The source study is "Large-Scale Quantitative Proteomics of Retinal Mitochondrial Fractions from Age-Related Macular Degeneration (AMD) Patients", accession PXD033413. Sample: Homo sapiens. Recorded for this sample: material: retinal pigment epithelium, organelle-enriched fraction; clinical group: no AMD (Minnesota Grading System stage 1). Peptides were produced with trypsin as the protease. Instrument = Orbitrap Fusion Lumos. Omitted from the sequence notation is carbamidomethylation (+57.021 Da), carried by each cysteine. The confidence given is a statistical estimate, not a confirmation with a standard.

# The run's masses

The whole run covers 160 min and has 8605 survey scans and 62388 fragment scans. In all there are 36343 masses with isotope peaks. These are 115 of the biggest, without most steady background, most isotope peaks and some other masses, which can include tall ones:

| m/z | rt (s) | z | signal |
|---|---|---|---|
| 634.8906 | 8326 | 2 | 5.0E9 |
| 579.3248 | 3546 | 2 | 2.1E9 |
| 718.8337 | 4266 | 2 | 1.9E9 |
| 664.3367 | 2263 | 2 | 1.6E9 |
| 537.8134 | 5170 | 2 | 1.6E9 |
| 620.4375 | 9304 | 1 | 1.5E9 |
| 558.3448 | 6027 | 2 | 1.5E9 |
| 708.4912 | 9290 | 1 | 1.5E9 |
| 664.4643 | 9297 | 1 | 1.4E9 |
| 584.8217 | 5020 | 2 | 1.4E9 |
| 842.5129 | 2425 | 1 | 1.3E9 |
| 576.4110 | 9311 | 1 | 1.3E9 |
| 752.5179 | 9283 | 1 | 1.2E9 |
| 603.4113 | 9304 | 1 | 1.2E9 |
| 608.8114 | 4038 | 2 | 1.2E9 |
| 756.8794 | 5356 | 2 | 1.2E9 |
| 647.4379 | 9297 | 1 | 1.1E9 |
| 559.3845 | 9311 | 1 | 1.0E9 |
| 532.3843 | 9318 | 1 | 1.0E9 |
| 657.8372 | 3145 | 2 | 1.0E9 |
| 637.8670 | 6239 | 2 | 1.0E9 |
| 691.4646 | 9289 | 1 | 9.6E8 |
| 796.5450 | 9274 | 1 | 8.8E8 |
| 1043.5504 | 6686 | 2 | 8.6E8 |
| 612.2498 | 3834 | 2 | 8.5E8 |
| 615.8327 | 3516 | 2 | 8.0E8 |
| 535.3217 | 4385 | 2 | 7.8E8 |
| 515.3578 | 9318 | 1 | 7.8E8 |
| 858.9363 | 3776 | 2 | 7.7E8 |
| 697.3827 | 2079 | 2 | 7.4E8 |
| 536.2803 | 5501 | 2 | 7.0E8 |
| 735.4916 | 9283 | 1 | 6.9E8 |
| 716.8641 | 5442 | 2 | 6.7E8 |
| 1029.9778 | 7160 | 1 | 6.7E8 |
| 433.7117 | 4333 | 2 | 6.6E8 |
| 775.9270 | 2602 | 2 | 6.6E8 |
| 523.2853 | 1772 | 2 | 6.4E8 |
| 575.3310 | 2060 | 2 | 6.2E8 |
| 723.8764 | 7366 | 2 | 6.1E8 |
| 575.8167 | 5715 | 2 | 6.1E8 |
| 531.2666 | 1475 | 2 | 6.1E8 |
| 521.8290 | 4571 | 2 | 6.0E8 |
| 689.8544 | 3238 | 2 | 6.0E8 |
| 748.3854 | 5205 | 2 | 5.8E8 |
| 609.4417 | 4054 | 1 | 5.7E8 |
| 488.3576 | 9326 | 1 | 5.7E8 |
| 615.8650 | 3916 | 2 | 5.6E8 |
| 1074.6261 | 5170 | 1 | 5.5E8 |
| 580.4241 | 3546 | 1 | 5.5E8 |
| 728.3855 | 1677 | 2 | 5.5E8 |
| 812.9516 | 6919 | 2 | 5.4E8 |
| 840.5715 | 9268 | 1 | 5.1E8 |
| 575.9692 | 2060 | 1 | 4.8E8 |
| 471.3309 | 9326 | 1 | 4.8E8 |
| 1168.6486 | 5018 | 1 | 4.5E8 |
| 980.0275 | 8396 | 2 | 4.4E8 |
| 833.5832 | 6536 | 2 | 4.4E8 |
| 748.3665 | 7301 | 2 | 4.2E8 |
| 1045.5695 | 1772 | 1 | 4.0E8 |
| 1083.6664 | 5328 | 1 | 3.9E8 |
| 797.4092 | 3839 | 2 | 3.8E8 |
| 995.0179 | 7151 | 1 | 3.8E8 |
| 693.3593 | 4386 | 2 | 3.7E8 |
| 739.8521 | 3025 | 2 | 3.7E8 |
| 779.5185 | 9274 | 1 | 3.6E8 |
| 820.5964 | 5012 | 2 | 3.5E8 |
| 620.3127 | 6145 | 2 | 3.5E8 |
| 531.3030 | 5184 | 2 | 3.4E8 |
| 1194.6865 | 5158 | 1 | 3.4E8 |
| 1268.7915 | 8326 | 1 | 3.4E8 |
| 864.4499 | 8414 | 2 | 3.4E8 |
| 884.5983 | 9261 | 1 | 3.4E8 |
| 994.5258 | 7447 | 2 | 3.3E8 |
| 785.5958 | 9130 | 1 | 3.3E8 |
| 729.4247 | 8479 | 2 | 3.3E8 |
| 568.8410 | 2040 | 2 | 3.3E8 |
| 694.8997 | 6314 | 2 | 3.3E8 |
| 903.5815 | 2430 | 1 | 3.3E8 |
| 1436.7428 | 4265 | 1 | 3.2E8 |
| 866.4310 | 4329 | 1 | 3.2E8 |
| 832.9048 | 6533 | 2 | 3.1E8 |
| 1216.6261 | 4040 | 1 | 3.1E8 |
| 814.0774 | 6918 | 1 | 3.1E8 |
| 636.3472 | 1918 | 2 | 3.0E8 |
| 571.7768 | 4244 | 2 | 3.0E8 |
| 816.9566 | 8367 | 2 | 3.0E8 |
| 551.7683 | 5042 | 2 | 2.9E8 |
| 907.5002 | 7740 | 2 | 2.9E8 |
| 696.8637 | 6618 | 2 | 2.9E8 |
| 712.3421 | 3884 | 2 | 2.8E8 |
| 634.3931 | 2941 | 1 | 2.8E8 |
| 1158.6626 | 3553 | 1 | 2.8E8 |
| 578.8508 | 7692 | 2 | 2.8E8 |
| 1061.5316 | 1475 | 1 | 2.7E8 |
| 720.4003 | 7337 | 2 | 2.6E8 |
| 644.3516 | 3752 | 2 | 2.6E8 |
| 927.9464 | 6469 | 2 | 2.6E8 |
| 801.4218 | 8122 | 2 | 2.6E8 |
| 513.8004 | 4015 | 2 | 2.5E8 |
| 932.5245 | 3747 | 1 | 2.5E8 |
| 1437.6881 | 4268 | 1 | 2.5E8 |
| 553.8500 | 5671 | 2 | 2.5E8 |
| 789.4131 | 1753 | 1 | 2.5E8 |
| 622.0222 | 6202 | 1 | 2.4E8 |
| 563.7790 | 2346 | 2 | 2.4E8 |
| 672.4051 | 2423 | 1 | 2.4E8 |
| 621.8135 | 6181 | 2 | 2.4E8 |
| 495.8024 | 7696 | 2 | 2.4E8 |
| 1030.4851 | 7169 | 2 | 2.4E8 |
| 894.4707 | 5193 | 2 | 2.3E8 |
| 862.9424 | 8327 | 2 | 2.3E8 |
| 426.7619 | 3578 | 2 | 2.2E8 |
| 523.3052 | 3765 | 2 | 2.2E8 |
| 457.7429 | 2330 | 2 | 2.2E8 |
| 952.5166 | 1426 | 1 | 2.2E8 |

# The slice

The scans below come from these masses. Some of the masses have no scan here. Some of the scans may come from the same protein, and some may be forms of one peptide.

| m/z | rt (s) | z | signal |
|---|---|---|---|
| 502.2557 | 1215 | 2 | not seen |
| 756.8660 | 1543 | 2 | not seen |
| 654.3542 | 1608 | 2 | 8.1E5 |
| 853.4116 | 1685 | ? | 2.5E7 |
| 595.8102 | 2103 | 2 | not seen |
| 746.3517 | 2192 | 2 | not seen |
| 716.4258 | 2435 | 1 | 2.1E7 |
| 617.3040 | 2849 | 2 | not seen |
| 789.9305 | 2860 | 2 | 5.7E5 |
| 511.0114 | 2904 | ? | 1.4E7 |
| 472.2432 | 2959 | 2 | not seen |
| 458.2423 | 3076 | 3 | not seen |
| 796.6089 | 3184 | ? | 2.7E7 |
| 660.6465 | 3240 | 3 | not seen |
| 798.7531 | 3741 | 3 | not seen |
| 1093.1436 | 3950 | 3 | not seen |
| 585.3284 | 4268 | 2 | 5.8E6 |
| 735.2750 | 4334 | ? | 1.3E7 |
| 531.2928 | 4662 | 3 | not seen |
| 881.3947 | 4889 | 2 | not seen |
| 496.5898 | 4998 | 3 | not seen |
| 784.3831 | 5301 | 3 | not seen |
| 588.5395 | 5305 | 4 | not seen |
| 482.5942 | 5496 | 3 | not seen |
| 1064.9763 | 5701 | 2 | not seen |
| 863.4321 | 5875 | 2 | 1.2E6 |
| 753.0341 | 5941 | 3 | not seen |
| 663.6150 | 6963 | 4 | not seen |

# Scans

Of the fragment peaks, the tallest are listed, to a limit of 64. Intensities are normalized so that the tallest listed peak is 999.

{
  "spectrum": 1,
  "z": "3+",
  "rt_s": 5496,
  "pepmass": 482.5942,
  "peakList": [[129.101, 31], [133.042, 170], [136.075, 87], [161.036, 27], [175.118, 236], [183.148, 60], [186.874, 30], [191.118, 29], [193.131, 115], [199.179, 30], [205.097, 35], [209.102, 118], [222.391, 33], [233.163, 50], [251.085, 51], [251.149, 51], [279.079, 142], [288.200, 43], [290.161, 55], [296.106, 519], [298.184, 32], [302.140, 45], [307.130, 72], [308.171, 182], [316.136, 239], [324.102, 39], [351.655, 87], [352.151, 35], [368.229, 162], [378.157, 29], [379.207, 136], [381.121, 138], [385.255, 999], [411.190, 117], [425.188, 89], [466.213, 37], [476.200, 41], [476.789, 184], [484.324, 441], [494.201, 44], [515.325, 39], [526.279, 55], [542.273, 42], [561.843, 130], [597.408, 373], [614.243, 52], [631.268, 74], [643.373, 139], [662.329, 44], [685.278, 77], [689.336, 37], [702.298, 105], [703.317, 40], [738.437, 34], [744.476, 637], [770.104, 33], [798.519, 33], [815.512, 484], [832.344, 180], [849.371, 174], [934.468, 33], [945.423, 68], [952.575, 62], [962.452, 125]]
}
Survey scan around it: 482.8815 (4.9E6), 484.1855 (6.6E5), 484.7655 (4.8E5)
Putative peptide: CYGLHAFIVPIR, probability 0.99
From: Peroxisomal acyl-coenzyme A oxidase 1 (ACOX1, Q15067)
What each peak is:
133.042,a1
136.075,imm. Y
175.118,y1
193.131,y3²⁺
209.102,int HA
251.149,int LH
288.200,y2
296.106,a2
307.130,b5-H2O²⁺
308.171,int GLH
316.136,b5²⁺
324.102,b2
351.655,b6²⁺
368.229,y3-NH3
379.207,int GLHA
381.121,b3
385.255,y3
425.188,b7²⁺
466.213,a4
476.200,b4-H2O
476.789,y8²⁺
484.324,y4
494.201,b4
561.843,y10²⁺
597.408,y5
631.268,b5
643.373,y11²⁺
702.298,b6
744.476,y6
815.512,y7
849.371,b7
952.575,y8
962.452,b8

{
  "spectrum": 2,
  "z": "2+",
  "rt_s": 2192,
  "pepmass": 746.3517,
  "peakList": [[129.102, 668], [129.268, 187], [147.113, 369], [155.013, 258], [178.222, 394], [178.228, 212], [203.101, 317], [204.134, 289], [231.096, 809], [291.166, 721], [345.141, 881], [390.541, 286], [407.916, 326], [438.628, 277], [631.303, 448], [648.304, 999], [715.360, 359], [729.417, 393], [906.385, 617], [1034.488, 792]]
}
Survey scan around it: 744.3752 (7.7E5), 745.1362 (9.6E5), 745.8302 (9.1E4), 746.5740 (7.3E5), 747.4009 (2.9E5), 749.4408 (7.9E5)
Putative peptide: TENLKEEPMESGK, probability 0.99
From: Anoctamin-10 (ANO10, Q9NW15)
What each peak is:
129.102,y1-H2O
147.113,y1
203.101,a2
204.134,y2
231.096,b2
291.166,y3
345.141,b3
631.303,y11²⁺
648.304,y6
715.360,b6
906.385,y8
1034.488,y9

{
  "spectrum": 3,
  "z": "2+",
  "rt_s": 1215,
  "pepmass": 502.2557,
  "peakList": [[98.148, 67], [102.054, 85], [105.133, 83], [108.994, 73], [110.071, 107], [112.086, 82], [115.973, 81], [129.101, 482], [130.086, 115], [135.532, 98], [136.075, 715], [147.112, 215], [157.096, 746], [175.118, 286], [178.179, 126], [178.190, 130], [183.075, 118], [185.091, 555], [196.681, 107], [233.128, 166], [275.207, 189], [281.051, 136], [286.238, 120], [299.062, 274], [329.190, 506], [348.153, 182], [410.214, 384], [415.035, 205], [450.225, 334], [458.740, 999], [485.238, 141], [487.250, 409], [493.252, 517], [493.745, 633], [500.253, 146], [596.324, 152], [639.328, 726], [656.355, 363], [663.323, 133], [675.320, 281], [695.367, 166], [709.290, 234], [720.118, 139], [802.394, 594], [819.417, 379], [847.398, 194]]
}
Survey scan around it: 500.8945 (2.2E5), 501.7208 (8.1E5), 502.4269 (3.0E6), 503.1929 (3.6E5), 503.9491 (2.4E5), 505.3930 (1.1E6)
Putative peptide: SPYGGGRPGR, probability 0.99
From: Small ribosomal subunit protein uS4 (RPS9, P46781)
What each peak is:
112.086,imm. R-NH3
136.075,imm. Y
157.096,a2
175.118,y1
185.091,b2
329.190,y3
348.153,b3
410.214,y8²⁺
450.225,y9-NH3²⁺
458.740,y9²⁺
493.252,p-H2O²⁺
493.745,p-NH3²⁺
639.328,y7-NH3
656.355,y7
675.320,b7
802.394,y8-NH3
819.417,y8

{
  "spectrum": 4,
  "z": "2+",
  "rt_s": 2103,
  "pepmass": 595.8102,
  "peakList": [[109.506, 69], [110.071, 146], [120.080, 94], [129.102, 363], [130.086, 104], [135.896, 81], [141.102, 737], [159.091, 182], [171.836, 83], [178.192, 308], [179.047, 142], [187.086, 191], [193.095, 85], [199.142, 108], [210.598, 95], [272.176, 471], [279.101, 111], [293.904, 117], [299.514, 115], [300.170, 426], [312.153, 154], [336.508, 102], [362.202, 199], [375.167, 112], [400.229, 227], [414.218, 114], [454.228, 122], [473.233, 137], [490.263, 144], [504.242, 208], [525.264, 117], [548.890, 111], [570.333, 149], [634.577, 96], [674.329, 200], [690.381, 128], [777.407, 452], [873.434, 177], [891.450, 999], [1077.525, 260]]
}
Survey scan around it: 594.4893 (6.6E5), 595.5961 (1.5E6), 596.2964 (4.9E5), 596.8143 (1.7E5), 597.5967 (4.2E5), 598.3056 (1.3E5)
Putative peptide: IWNSSLQTNK, probability 0.99
From: Carnitine O-acetyltransferase (CRAT, P43155)
What each peak is:
129.102,y1-H2O
130.086,y1-NH3
159.091,imm. W
272.176,a2
300.170,b2
362.202,y3
414.218,b3
473.233,y4-NH3
490.263,y4
690.381,y6
777.407,y7
873.434,y8-H2O
891.450,y8
1077.525,y9

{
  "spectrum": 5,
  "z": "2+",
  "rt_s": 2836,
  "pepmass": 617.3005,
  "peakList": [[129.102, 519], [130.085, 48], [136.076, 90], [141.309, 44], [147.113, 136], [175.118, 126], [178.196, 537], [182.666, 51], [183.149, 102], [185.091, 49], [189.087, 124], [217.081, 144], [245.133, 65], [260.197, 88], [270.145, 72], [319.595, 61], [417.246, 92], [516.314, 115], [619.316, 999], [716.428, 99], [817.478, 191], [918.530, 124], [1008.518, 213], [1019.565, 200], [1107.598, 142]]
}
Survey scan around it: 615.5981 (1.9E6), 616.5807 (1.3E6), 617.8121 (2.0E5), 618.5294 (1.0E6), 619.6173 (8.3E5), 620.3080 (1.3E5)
Putative peptide: unassigned

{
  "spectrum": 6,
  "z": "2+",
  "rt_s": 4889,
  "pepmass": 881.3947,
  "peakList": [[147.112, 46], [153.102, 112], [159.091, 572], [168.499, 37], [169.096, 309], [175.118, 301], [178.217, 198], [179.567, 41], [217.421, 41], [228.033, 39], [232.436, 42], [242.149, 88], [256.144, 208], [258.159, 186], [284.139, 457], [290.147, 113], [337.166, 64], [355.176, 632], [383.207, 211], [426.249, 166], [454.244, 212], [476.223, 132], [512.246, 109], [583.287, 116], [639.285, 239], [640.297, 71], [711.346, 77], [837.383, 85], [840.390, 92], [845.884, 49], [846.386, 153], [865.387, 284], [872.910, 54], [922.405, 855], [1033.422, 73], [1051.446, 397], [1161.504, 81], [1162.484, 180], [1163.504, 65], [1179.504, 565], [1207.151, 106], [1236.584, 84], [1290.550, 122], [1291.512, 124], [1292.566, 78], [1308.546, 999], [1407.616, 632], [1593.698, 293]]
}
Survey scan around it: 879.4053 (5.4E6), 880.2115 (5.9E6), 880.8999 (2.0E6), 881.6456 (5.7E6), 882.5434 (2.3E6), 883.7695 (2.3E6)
Putative peptide: APWVEQEGPEYWDR, probability 0.99
From: HLA class I histocompatibility antigen, C alpha chain (HLA-C, P10321)
What each peak is:
159.091,imm. W
169.096,b2
175.118,y1
256.144,int PW-CO
284.139,int PW
290.147,y2
337.166,b3-H2O
355.176,b3
383.207,int PWV
426.249,a4
454.244,b4
476.223,y3
512.246,int PWVE
583.287,b5
639.285,y4
711.346,b6
840.390,b7
845.884,y13²⁺
865.387,y6
922.405,y7
1051.446,y8
1161.504,y9-H2O
1162.484,y9-NH3
1179.504,y9
1290.550,y10-H2O
1291.512,y10-NH3
1308.546,y10
1407.616,y11
1593.698,y12

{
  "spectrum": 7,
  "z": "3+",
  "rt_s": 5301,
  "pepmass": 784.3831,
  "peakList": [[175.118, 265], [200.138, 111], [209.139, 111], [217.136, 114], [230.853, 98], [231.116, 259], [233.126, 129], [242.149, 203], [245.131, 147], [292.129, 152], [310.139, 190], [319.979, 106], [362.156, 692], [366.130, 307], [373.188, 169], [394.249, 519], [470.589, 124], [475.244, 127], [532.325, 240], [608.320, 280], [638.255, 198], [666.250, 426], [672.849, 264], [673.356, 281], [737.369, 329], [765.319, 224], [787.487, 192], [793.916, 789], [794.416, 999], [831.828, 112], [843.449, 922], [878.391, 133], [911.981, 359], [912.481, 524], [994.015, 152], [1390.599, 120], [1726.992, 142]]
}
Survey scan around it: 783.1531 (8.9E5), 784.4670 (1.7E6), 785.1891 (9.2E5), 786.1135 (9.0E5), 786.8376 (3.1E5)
Putative peptide: SDYYHVLEAANEGDVRPFIR, probability 0.90
From: Protein adenylyltransferase FICD (FICD, Q9BVA6)
What each peak is:
175.118,y1
366.130,b3
394.249,y6²⁺
532.325,y4
638.255,a5
666.250,b5
672.849,y12²⁺
673.356,y12²⁺ isotope
737.369,y13²⁺
765.319,b6
787.487,y6
793.916,y14²⁺
794.416,y14²⁺ isotope
843.449,y15²⁺
878.391,b7
911.981,y16²⁺
912.481,y16²⁺ isotope

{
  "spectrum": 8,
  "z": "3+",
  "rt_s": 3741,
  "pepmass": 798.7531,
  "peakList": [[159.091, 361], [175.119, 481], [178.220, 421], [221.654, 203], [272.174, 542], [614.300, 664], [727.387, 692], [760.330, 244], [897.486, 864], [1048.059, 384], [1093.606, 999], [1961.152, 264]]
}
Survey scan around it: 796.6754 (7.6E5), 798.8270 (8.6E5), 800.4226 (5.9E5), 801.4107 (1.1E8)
Putative peptide: IWNSSLQTNKEPVGILTSNHR, probability 0.90
From: Carnitine O-acetyltransferase (CRAT, P43155)
What each peak is:
159.091,imm. W
175.119,y1
272.174,a2
614.300,y5
727.387,y6
897.486,y8
1048.059,y19²⁺
1093.606,y10

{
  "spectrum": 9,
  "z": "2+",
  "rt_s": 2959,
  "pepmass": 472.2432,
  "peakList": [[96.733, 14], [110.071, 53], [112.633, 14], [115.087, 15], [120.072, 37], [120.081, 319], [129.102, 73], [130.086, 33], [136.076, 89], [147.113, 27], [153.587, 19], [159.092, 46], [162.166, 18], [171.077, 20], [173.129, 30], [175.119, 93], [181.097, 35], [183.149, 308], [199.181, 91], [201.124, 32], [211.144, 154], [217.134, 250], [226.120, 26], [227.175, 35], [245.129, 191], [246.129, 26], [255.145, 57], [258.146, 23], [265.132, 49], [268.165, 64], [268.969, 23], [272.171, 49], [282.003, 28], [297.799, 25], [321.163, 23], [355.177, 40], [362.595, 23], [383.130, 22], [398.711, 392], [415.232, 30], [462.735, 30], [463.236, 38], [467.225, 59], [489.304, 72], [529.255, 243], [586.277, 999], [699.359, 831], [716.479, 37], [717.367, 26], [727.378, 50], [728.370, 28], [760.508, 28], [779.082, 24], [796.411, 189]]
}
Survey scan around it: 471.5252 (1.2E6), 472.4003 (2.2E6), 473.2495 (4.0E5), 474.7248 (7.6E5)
Putative peptide: FPLGPCPR, probability 0.99
From: Lysosomal acid phosphatase (ACP2, P11117)
What each peak is:
120.081,imm. F
175.119,y1
183.149,int PL-CO
211.144,int PL
217.134,a2
245.129,b2
255.145,y2-NH3
265.132,y4²⁺
268.165,int PLG
272.171,y2
398.711,y7²⁺
415.232,b4
463.236,p-H2O²⁺
529.255,y4
586.277,y5
699.359,y6
796.411,y7

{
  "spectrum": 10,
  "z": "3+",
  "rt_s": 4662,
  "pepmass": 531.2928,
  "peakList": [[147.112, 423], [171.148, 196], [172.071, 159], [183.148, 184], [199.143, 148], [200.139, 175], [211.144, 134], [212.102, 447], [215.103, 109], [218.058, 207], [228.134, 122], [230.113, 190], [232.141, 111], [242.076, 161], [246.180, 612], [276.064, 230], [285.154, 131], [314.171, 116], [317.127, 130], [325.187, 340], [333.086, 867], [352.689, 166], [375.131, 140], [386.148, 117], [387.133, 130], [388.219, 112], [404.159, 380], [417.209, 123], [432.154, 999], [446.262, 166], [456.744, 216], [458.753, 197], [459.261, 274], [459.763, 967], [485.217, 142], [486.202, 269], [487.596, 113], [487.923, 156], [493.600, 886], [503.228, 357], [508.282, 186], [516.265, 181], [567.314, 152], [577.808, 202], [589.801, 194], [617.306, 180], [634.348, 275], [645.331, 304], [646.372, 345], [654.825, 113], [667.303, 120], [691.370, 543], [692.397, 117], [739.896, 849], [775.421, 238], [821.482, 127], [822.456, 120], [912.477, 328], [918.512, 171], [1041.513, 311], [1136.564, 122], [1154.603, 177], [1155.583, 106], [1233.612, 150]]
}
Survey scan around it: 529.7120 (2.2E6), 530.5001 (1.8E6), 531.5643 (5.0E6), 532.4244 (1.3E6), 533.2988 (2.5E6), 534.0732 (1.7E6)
Putative peptide: LPNLLEHESLAEVK, probability 0.99
From: Secreted frizzled-related protein 5 (SFRP5, Q5T4F7)
What each peak is:
147.112,y1
183.148,a2
211.144,b2
246.180,y2
314.171,int LAE
325.187,b3
388.219,y7²⁺
446.262,y4
456.744,y8²⁺
493.600,y13³⁺
567.314,int PNLLE
577.808,y10²⁺
634.348,y11²⁺
646.372,y6
691.370,y12²⁺
739.896,y13²⁺
775.421,y7
912.477,y8
1041.513,y9
1154.603,y10

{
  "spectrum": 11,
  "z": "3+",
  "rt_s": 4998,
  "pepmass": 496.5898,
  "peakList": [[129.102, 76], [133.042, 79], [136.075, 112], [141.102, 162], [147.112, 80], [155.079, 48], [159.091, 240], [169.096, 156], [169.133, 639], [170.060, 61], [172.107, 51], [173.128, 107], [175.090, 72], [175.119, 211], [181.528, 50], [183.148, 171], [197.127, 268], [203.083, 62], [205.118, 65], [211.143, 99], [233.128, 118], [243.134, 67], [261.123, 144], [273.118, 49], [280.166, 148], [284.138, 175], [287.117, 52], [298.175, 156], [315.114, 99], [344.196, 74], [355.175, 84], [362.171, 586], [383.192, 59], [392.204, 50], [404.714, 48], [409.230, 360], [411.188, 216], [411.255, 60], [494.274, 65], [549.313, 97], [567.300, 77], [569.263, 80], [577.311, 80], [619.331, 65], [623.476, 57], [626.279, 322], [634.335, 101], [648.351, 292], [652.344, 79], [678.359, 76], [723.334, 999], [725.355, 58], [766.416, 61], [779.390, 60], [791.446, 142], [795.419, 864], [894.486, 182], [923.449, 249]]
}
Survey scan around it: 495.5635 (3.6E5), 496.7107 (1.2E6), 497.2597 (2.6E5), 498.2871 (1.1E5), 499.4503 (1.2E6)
Putative peptide: APWPLSLPGCPHR, probability 0.99
From: Lysosomal acid phosphatase (ACP2, P11117)
What each peak is:
133.042,imm. C(cam)
141.102,a2
155.079,int PG
159.091,imm. W
169.096,b2
175.119,y1
183.148,int PL-CO
205.118,y3²⁺
211.143,int PL
280.166,int PLS-H2O
284.138,int PW
298.175,int PLS
315.114,int PGC
355.175,b3
362.171,y6²⁺
392.204,y3-NH3
409.230,y3
494.274,int PWPL
567.300,y10²⁺
569.263,y4
626.279,y5
634.335,b6-H2O
652.344,b6
723.334,y6
923.449,y8

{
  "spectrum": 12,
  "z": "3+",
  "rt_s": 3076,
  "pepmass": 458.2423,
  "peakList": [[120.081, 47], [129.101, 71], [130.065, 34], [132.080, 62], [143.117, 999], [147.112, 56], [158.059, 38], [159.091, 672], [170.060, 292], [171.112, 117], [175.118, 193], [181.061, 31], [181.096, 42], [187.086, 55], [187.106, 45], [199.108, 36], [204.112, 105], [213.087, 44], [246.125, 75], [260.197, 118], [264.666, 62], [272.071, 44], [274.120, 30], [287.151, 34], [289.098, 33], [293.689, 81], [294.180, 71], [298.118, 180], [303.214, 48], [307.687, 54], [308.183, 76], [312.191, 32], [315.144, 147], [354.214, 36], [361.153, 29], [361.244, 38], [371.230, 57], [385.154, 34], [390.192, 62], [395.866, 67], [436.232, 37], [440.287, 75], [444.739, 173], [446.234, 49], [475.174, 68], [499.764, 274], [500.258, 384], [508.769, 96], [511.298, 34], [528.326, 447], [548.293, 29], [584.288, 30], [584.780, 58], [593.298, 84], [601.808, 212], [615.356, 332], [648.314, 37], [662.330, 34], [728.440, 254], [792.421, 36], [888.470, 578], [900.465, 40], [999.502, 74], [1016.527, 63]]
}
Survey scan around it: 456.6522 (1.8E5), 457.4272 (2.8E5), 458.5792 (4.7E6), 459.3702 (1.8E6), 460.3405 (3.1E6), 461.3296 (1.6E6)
Putative peptide: GIWQCLSPQKR, probability 0.99
From: RPE-retinal G protein-coupled receptor (RGR, P47804)
What each peak is:
143.117,a2
159.091,imm. W
171.112,b2
175.118,y1
246.125,int CL-CO
264.666,y4²⁺
274.120,int CL
287.151,int WQ-CO
289.098,int QC
303.214,y2
308.183,y5²⁺
315.144,int WQ
354.214,int PQK
361.153,int CLS
444.739,y7²⁺
475.174,int WQC
499.764,y8-H2O²⁺
500.258,y8-NH3²⁺
508.769,y8²⁺
511.298,y4-NH3
528.326,y4
593.298,y9-NH3²⁺
601.808,y9²⁺
615.356,y5
728.440,y6
888.470,y7
999.502,y8-NH3
1016.527,y8

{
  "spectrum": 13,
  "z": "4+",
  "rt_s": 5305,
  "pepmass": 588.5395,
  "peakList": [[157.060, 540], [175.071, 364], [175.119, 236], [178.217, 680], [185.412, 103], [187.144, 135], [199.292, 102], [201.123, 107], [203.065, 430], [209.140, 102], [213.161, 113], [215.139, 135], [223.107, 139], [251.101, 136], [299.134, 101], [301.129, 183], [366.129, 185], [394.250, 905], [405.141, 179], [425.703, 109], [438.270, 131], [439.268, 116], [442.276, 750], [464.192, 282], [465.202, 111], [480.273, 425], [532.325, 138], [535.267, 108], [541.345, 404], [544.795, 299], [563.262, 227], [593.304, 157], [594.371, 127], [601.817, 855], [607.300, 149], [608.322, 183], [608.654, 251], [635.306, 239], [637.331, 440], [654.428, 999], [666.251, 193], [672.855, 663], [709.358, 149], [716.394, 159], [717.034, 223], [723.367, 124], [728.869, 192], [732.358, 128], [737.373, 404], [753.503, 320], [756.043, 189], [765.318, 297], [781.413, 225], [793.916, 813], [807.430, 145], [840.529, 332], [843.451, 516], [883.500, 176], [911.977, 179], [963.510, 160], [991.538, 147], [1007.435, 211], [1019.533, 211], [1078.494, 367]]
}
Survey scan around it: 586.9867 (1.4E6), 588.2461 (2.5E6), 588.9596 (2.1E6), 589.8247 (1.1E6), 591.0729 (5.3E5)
Same neutral mass as scan 7, in a different charge state and at about the same time. The peaks in common include that scan's y1, y4, y6²⁺, y12²⁺, y13²⁺, y14²⁺, y15²⁺ and y16²⁺.
Putative peptide: SDYYHVLEAANEGDVRPFIR, probability 0.99
From: Protein adenylyltransferase FICD (FICD, Q9BVA6)
What each peak is:
175.071,a2
175.119,y1
203.065,b2
213.161,int VL
301.129,int YH
366.129,b3
394.250,y6²⁺
464.192,int YYH
480.273,y8²⁺
532.325,y4
544.795,y9²⁺
563.262,int YYHV
593.304,y10-NH3²⁺
601.817,y10²⁺
608.322,y16³⁺
608.654,y16³⁺ isotope
637.331,y11²⁺
666.251,b5
672.855,y12²⁺
717.034,y18³⁺
737.373,y13²⁺
765.318,b6
793.916,y14²⁺
843.451,y15²⁺
911.977,y16²⁺
1007.435,b8

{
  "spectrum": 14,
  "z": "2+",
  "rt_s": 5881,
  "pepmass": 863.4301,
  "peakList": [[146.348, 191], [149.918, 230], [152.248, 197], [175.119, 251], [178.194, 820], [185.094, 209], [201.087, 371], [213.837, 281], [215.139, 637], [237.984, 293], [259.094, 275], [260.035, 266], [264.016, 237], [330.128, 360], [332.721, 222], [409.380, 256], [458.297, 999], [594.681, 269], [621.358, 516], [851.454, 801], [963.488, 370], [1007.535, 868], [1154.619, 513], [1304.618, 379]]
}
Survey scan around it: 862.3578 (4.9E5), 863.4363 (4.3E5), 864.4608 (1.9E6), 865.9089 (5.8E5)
Putative peptide: ELAEEFGVTEYPTLK, probability 0.90
From: Protein disulfide-isomerase A2 (PDIA2, Q13087)
What each peak is:
201.087,int AE
215.139,a2
259.094,int EE
330.128,int AEE
458.297,y4
621.358,y5
851.454,y7
1007.535,y9
1154.619,y10

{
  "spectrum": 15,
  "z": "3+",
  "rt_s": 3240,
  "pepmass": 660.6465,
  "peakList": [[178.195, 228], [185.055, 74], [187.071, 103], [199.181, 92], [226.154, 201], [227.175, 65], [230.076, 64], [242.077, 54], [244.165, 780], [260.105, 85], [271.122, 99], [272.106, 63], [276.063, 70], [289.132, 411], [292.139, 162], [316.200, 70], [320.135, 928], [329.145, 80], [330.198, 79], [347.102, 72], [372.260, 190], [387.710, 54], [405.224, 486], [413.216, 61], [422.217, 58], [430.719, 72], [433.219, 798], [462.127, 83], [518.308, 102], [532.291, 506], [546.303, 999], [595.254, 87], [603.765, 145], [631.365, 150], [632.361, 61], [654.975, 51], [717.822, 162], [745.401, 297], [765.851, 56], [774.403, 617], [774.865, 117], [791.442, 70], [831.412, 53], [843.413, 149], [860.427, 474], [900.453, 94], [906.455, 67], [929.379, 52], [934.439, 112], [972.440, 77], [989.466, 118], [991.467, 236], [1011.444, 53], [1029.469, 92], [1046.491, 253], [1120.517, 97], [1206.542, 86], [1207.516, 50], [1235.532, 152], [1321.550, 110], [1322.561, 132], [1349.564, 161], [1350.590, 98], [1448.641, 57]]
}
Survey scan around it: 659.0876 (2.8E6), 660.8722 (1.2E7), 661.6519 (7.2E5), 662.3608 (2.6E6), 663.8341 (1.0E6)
Putative peptide: (-17.03)-QAHILLDCGEDNVCKPK, probability 0.99
From: Integrin alpha-V (ITGAV, P06756)
What each peak is:
187.071,int GE
199.181,int IL-CO
226.154,y2-H2O
227.175,int IL
230.076,int DN
244.165,y2
260.105,int VC
276.063,int DC
289.132,int CK
292.139,a3
320.135,b3
329.145,int DNV
330.198,b6²⁺
347.102,int CGE
372.260,y3
387.710,b7²⁺
405.224,a4
430.719,y7²⁺
433.219,b4
462.127,int DCGE
518.308,a5
532.291,y4
546.303,b5
595.254,y10-NH3²⁺
603.765,y10²⁺
631.365,y5
654.975,p-NH3³⁺
717.822,y12²⁺
745.401,y6
765.851,y13-NH3²⁺
774.403,b7
860.427,y7
906.455,a8
934.439,b8
972.440,y8-NH3
989.466,y8
991.467,b9
1029.469,y9-NH3
1046.491,y9
1120.517,b10
1235.532,b11
1321.550,y11
1322.561,y11 isotope
1349.564,b12
1448.641,b13

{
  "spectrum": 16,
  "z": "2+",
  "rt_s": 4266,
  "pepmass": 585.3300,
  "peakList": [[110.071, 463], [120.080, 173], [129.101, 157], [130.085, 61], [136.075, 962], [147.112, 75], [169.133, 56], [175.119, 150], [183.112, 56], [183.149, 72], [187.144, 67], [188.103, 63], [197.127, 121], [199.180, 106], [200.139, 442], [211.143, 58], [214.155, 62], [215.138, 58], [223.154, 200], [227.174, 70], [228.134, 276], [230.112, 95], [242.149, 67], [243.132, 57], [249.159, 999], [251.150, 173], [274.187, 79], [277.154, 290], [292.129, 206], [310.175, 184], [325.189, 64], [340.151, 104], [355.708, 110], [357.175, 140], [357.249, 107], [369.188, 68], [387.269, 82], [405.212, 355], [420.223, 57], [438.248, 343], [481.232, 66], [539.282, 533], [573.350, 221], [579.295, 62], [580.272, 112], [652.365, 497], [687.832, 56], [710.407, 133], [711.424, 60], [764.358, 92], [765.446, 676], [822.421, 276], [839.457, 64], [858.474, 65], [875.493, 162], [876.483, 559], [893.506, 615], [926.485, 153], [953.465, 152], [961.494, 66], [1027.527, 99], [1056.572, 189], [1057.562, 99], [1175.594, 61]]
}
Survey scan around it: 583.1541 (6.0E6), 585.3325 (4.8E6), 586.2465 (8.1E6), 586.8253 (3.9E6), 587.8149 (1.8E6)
Putative peptide: LYQLLTQYK, probability 0.99
From: Regulator of microtubule dynamics protein 1 (RMDN1, Q96DB5)
What each peak is:
129.101,y1-H2O
130.085,y1-NH3
136.075,imm. Y
147.112,y1
187.144,int LT-CO
197.127,int LT-H2O
199.180,int LL-CO
214.155,int QL-CO
215.138,int LT
227.174,int LL
230.112,int TQ
242.149,int QL
249.159,a2
277.154,b2
292.129,int YQ
310.175,y2
405.212,b3
420.223,y3-H2O
438.248,y7-H2O²⁺
539.282,y4
652.365,y5
765.446,y6
875.493,y7-H2O
876.483,y7-NH3
893.506,y7
1056.572,y8
Probable second peptide in the scan: HLEEAFTSEHWLVR, charge 3, m/z 585.29; its peaks: y1 175.119, b2 251.150, y2 274.187, y3 387.269, y4 573.350, b5 580.272, y5 710.407, y7 926.485, y8 1027.527

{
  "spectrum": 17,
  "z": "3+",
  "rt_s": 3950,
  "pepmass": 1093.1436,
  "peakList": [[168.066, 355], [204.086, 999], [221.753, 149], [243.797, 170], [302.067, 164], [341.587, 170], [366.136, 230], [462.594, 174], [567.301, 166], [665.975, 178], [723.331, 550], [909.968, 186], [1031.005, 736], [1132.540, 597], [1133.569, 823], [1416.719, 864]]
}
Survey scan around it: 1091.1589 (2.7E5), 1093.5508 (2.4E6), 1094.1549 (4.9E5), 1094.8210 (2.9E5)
Putative peptide: unidentified

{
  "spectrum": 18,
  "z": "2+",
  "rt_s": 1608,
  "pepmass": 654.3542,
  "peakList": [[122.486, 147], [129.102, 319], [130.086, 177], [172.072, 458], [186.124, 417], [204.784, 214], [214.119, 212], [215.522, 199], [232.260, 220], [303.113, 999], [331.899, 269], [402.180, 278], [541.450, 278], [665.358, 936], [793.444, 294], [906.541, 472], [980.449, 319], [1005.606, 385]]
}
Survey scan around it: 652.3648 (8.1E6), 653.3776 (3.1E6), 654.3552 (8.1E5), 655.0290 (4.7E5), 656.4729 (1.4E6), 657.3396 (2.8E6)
Putative peptide: NGMVLKPHFHK, probability 0.99
From: Large ribosomal subunit protein eL13 (RPL13, P26373)
What each peak is:
129.102,y1-H2O
130.086,y1-NH3
172.072,b2
303.113,b3
402.180,b4
665.358,y5
793.444,y6
906.541,y7
1005.606,y8

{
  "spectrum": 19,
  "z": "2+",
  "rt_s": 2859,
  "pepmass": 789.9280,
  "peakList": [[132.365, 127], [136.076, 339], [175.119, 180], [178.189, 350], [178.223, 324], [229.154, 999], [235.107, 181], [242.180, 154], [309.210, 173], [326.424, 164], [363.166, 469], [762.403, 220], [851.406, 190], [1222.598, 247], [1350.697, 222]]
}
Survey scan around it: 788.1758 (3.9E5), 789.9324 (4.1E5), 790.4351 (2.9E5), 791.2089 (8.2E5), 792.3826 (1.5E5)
Putative peptide: YAQVKPDGTYVKPL, probability 0.90
From: Peroxisomal acyl-coenzyme A oxidase 1 (ACOX1, Q15067)
What each peak is:
136.076,imm. Y
229.154,y2
235.107,b2
363.166,b3
1222.598,b11
1350.697,b12

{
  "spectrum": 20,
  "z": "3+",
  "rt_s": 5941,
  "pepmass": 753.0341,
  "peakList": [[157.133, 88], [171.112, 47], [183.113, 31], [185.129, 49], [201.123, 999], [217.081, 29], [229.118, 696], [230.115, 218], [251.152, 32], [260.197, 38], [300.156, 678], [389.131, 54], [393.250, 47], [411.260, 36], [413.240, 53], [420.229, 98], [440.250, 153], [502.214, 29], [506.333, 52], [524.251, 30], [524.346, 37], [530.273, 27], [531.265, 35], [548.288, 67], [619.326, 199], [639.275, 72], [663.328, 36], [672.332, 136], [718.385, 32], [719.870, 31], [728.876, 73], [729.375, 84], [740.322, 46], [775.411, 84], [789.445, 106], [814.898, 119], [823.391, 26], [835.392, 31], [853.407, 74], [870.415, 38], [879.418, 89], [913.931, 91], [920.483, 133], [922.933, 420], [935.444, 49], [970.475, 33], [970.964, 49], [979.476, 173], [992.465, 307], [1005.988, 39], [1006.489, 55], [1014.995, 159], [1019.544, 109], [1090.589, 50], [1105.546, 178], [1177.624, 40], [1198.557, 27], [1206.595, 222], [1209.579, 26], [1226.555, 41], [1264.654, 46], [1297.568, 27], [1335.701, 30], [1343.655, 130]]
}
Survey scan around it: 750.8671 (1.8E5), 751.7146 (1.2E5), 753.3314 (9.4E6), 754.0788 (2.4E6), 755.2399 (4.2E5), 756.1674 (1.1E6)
Putative peptide: DLALSEGDIHTLGCGVAQCLK, probability 0.99
From: Integrin alpha-V (ITGAV, P06756)
What each peak is:
157.133,int LA-CO
185.129,int LA
201.123,a2
217.081,int SE
229.118,b2
251.152,int IH
260.197,y2
300.156,b3
389.131,int SEGD
413.240,b4
420.229,y3
530.273,y4-H2O
531.265,y4-NH3
548.288,y4
619.326,y5
663.328,y12-H2O²⁺
672.332,y12²⁺
718.385,y6
719.870,y13-H2O²⁺
728.876,y13²⁺
729.375,y13²⁺ isotope
775.411,y7
814.898,y15²⁺
870.415,y16-H2O²⁺
879.418,y16²⁺
913.931,y17-H2O²⁺
922.933,y17²⁺
935.444,y8
970.475,y18-H2O²⁺
970.964,y18-NH3²⁺
979.476,y18²⁺
992.465,y9
1005.988,y19-H2O²⁺
1006.489,y19-NH3²⁺
1014.995,y19²⁺
1105.546,y10
1206.595,y11
1343.655,y12
Probable second peptide in the scan: VAASSAVMGLIETTR, charge 2, m/z 753.40; its peaks: b2 171.112, y7 789.445, y8 920.483, y10 1090.589, y11 1177.624, y12 1264.654, y13 1335.701

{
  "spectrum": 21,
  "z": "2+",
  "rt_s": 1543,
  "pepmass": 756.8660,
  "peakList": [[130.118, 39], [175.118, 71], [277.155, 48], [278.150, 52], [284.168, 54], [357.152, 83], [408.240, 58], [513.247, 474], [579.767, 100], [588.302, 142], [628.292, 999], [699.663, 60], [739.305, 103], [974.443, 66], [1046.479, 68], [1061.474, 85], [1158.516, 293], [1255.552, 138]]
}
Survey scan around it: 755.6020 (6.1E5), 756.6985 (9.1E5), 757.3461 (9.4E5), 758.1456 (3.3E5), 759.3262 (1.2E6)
Putative peptide: SGLPPSEEQPTSQR, probability 0.90
From: Endoplasmic reticulum transmembrane helix translocase (ATP13A1, Q9HD20)
What each peak is:
175.118,y1
579.767,y10²⁺
588.302,y5
628.292,y11²⁺
974.443,y8
1061.474,y9
1158.516,y10

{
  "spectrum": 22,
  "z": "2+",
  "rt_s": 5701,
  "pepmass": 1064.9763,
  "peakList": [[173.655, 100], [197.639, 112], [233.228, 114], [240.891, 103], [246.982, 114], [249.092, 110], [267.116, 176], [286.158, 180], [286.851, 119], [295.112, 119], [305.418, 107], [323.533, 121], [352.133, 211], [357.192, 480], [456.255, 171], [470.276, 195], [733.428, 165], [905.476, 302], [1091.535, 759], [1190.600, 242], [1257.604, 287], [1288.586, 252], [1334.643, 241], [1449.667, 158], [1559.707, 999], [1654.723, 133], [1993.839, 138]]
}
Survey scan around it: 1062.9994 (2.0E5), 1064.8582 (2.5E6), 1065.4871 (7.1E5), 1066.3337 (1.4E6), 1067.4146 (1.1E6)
Putative peptide: MYGAQEDGSVGEGDLSCILK, probability 0.90
From: Lysophosphatidylcholine acyltransferase 1 (LPCAT1, Q8NF37)
What each peak is:
267.116,a2
295.112,b2
352.133,b3
733.428,y6
905.476,y8
1091.535,y10
1190.600,y11
1334.643,y13
1449.667,y14

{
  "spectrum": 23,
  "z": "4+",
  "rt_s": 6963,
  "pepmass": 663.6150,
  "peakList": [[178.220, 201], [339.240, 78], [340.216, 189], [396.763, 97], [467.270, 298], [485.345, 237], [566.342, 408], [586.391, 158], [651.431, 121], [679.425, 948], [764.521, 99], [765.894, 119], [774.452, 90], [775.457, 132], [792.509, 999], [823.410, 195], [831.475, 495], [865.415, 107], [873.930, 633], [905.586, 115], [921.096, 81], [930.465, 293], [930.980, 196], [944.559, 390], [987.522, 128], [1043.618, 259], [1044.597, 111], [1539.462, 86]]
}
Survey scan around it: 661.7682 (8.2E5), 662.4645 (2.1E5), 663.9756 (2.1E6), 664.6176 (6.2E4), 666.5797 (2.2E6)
Putative peptide: RPNVVLLLTDDQDEVLGGMTPLKK, probability 0.99
From: N-acetylglucosamine-6-sulfatase (GNS, P15586)
What each peak is:
339.240,int PLK
340.216,b6²⁺
467.270,b4
485.345,y4
566.342,b5
586.391,y5
651.431,a6
679.425,b6
765.894,y14²⁺
774.452,y7
792.509,b7
823.410,y15²⁺
831.475,y8
865.415,y16-NH3²⁺
873.930,y16²⁺
905.586,b8
930.465,y17²⁺
930.980,b17-NH3²⁺
944.559,y9
1043.618,y10

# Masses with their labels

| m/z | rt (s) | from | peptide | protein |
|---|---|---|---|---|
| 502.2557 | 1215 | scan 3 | SPYGGGRPGR | RPS9 |
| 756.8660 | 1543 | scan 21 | SGLPPSEEQPTSQR | ATP13A1 |
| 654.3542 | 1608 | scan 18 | NGMVLKPHFHK | RPL13 |
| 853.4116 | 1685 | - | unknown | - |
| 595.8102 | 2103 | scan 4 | IWNSSLQTNK | CRAT |
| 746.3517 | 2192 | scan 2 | TENLKEEPMESGK | ANO10 |
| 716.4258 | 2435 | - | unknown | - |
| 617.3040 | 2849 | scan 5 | unknown | - |
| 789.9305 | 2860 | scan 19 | YAQVKPDGTYVKPL | ACOX1 |
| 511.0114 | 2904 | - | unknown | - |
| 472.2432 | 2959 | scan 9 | FPLGPCPR | ACP2 |
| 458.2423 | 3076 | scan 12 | GIWQCLSPQKR | RGR |
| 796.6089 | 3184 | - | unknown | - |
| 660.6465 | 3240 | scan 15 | (-17.03)-QAHILLDCGEDNVCKPK | ITGAV |
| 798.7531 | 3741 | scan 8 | IWNSSLQTNKEPVGILTSNHR | CRAT |
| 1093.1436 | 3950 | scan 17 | unknown | - |
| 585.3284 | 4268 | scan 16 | LYQLLTQYK | RMDN1 |
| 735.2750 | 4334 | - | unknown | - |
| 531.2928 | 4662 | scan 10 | LPNLLEHESLAEVK | SFRP5 |
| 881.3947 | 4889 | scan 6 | APWVEQEGPEYWDR | HLA-C |
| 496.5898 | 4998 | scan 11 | APWPLSLPGCPHR | ACP2 |
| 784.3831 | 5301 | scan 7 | SDYYHVLEAANEGDVRPFIR | FICD |
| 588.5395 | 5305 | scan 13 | SDYYHVLEAANEGDVRPFIR | FICD |
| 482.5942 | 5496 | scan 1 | CYGLHAFIVPIR | ACOX1 |
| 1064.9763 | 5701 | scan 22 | MYGAQEDGSVGEGDLSCILK | LPCAT1 |
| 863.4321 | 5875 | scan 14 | ELAEEFGVTEYPTLK | PDIA2 |
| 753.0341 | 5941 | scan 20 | DLALSEGDIHTLGCGVAQCLK | ITGAV |
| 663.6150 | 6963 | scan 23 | RPNVVLLLTDDQDEVLGGMTPLKK | GNS |

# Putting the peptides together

- Scans 1 and 19: 2 peptides of Peroxisomal acyl-coenzyme A oxidase 1 (ACOX1, Q15067). These scans cover residues 199-210 and 256-269 of its 660 residues.
- Scans 4 and 8: 2 peptides of Carnitine O-acetyltransferase (CRAT, P43155). These scans cover residues 236-256 of its 626 residues.
- Scans 9 and 11: 2 peptides of Lysosomal acid phosphatase (ACP2, P11117). These scans cover residues 154-161 and 336-348 of its 423 residues.
- Scans 15 and 20: 2 peptides of Integrin alpha-V (ITGAV, P06756). These scans cover residues 619-635 and 891-911 of its 1048 residues.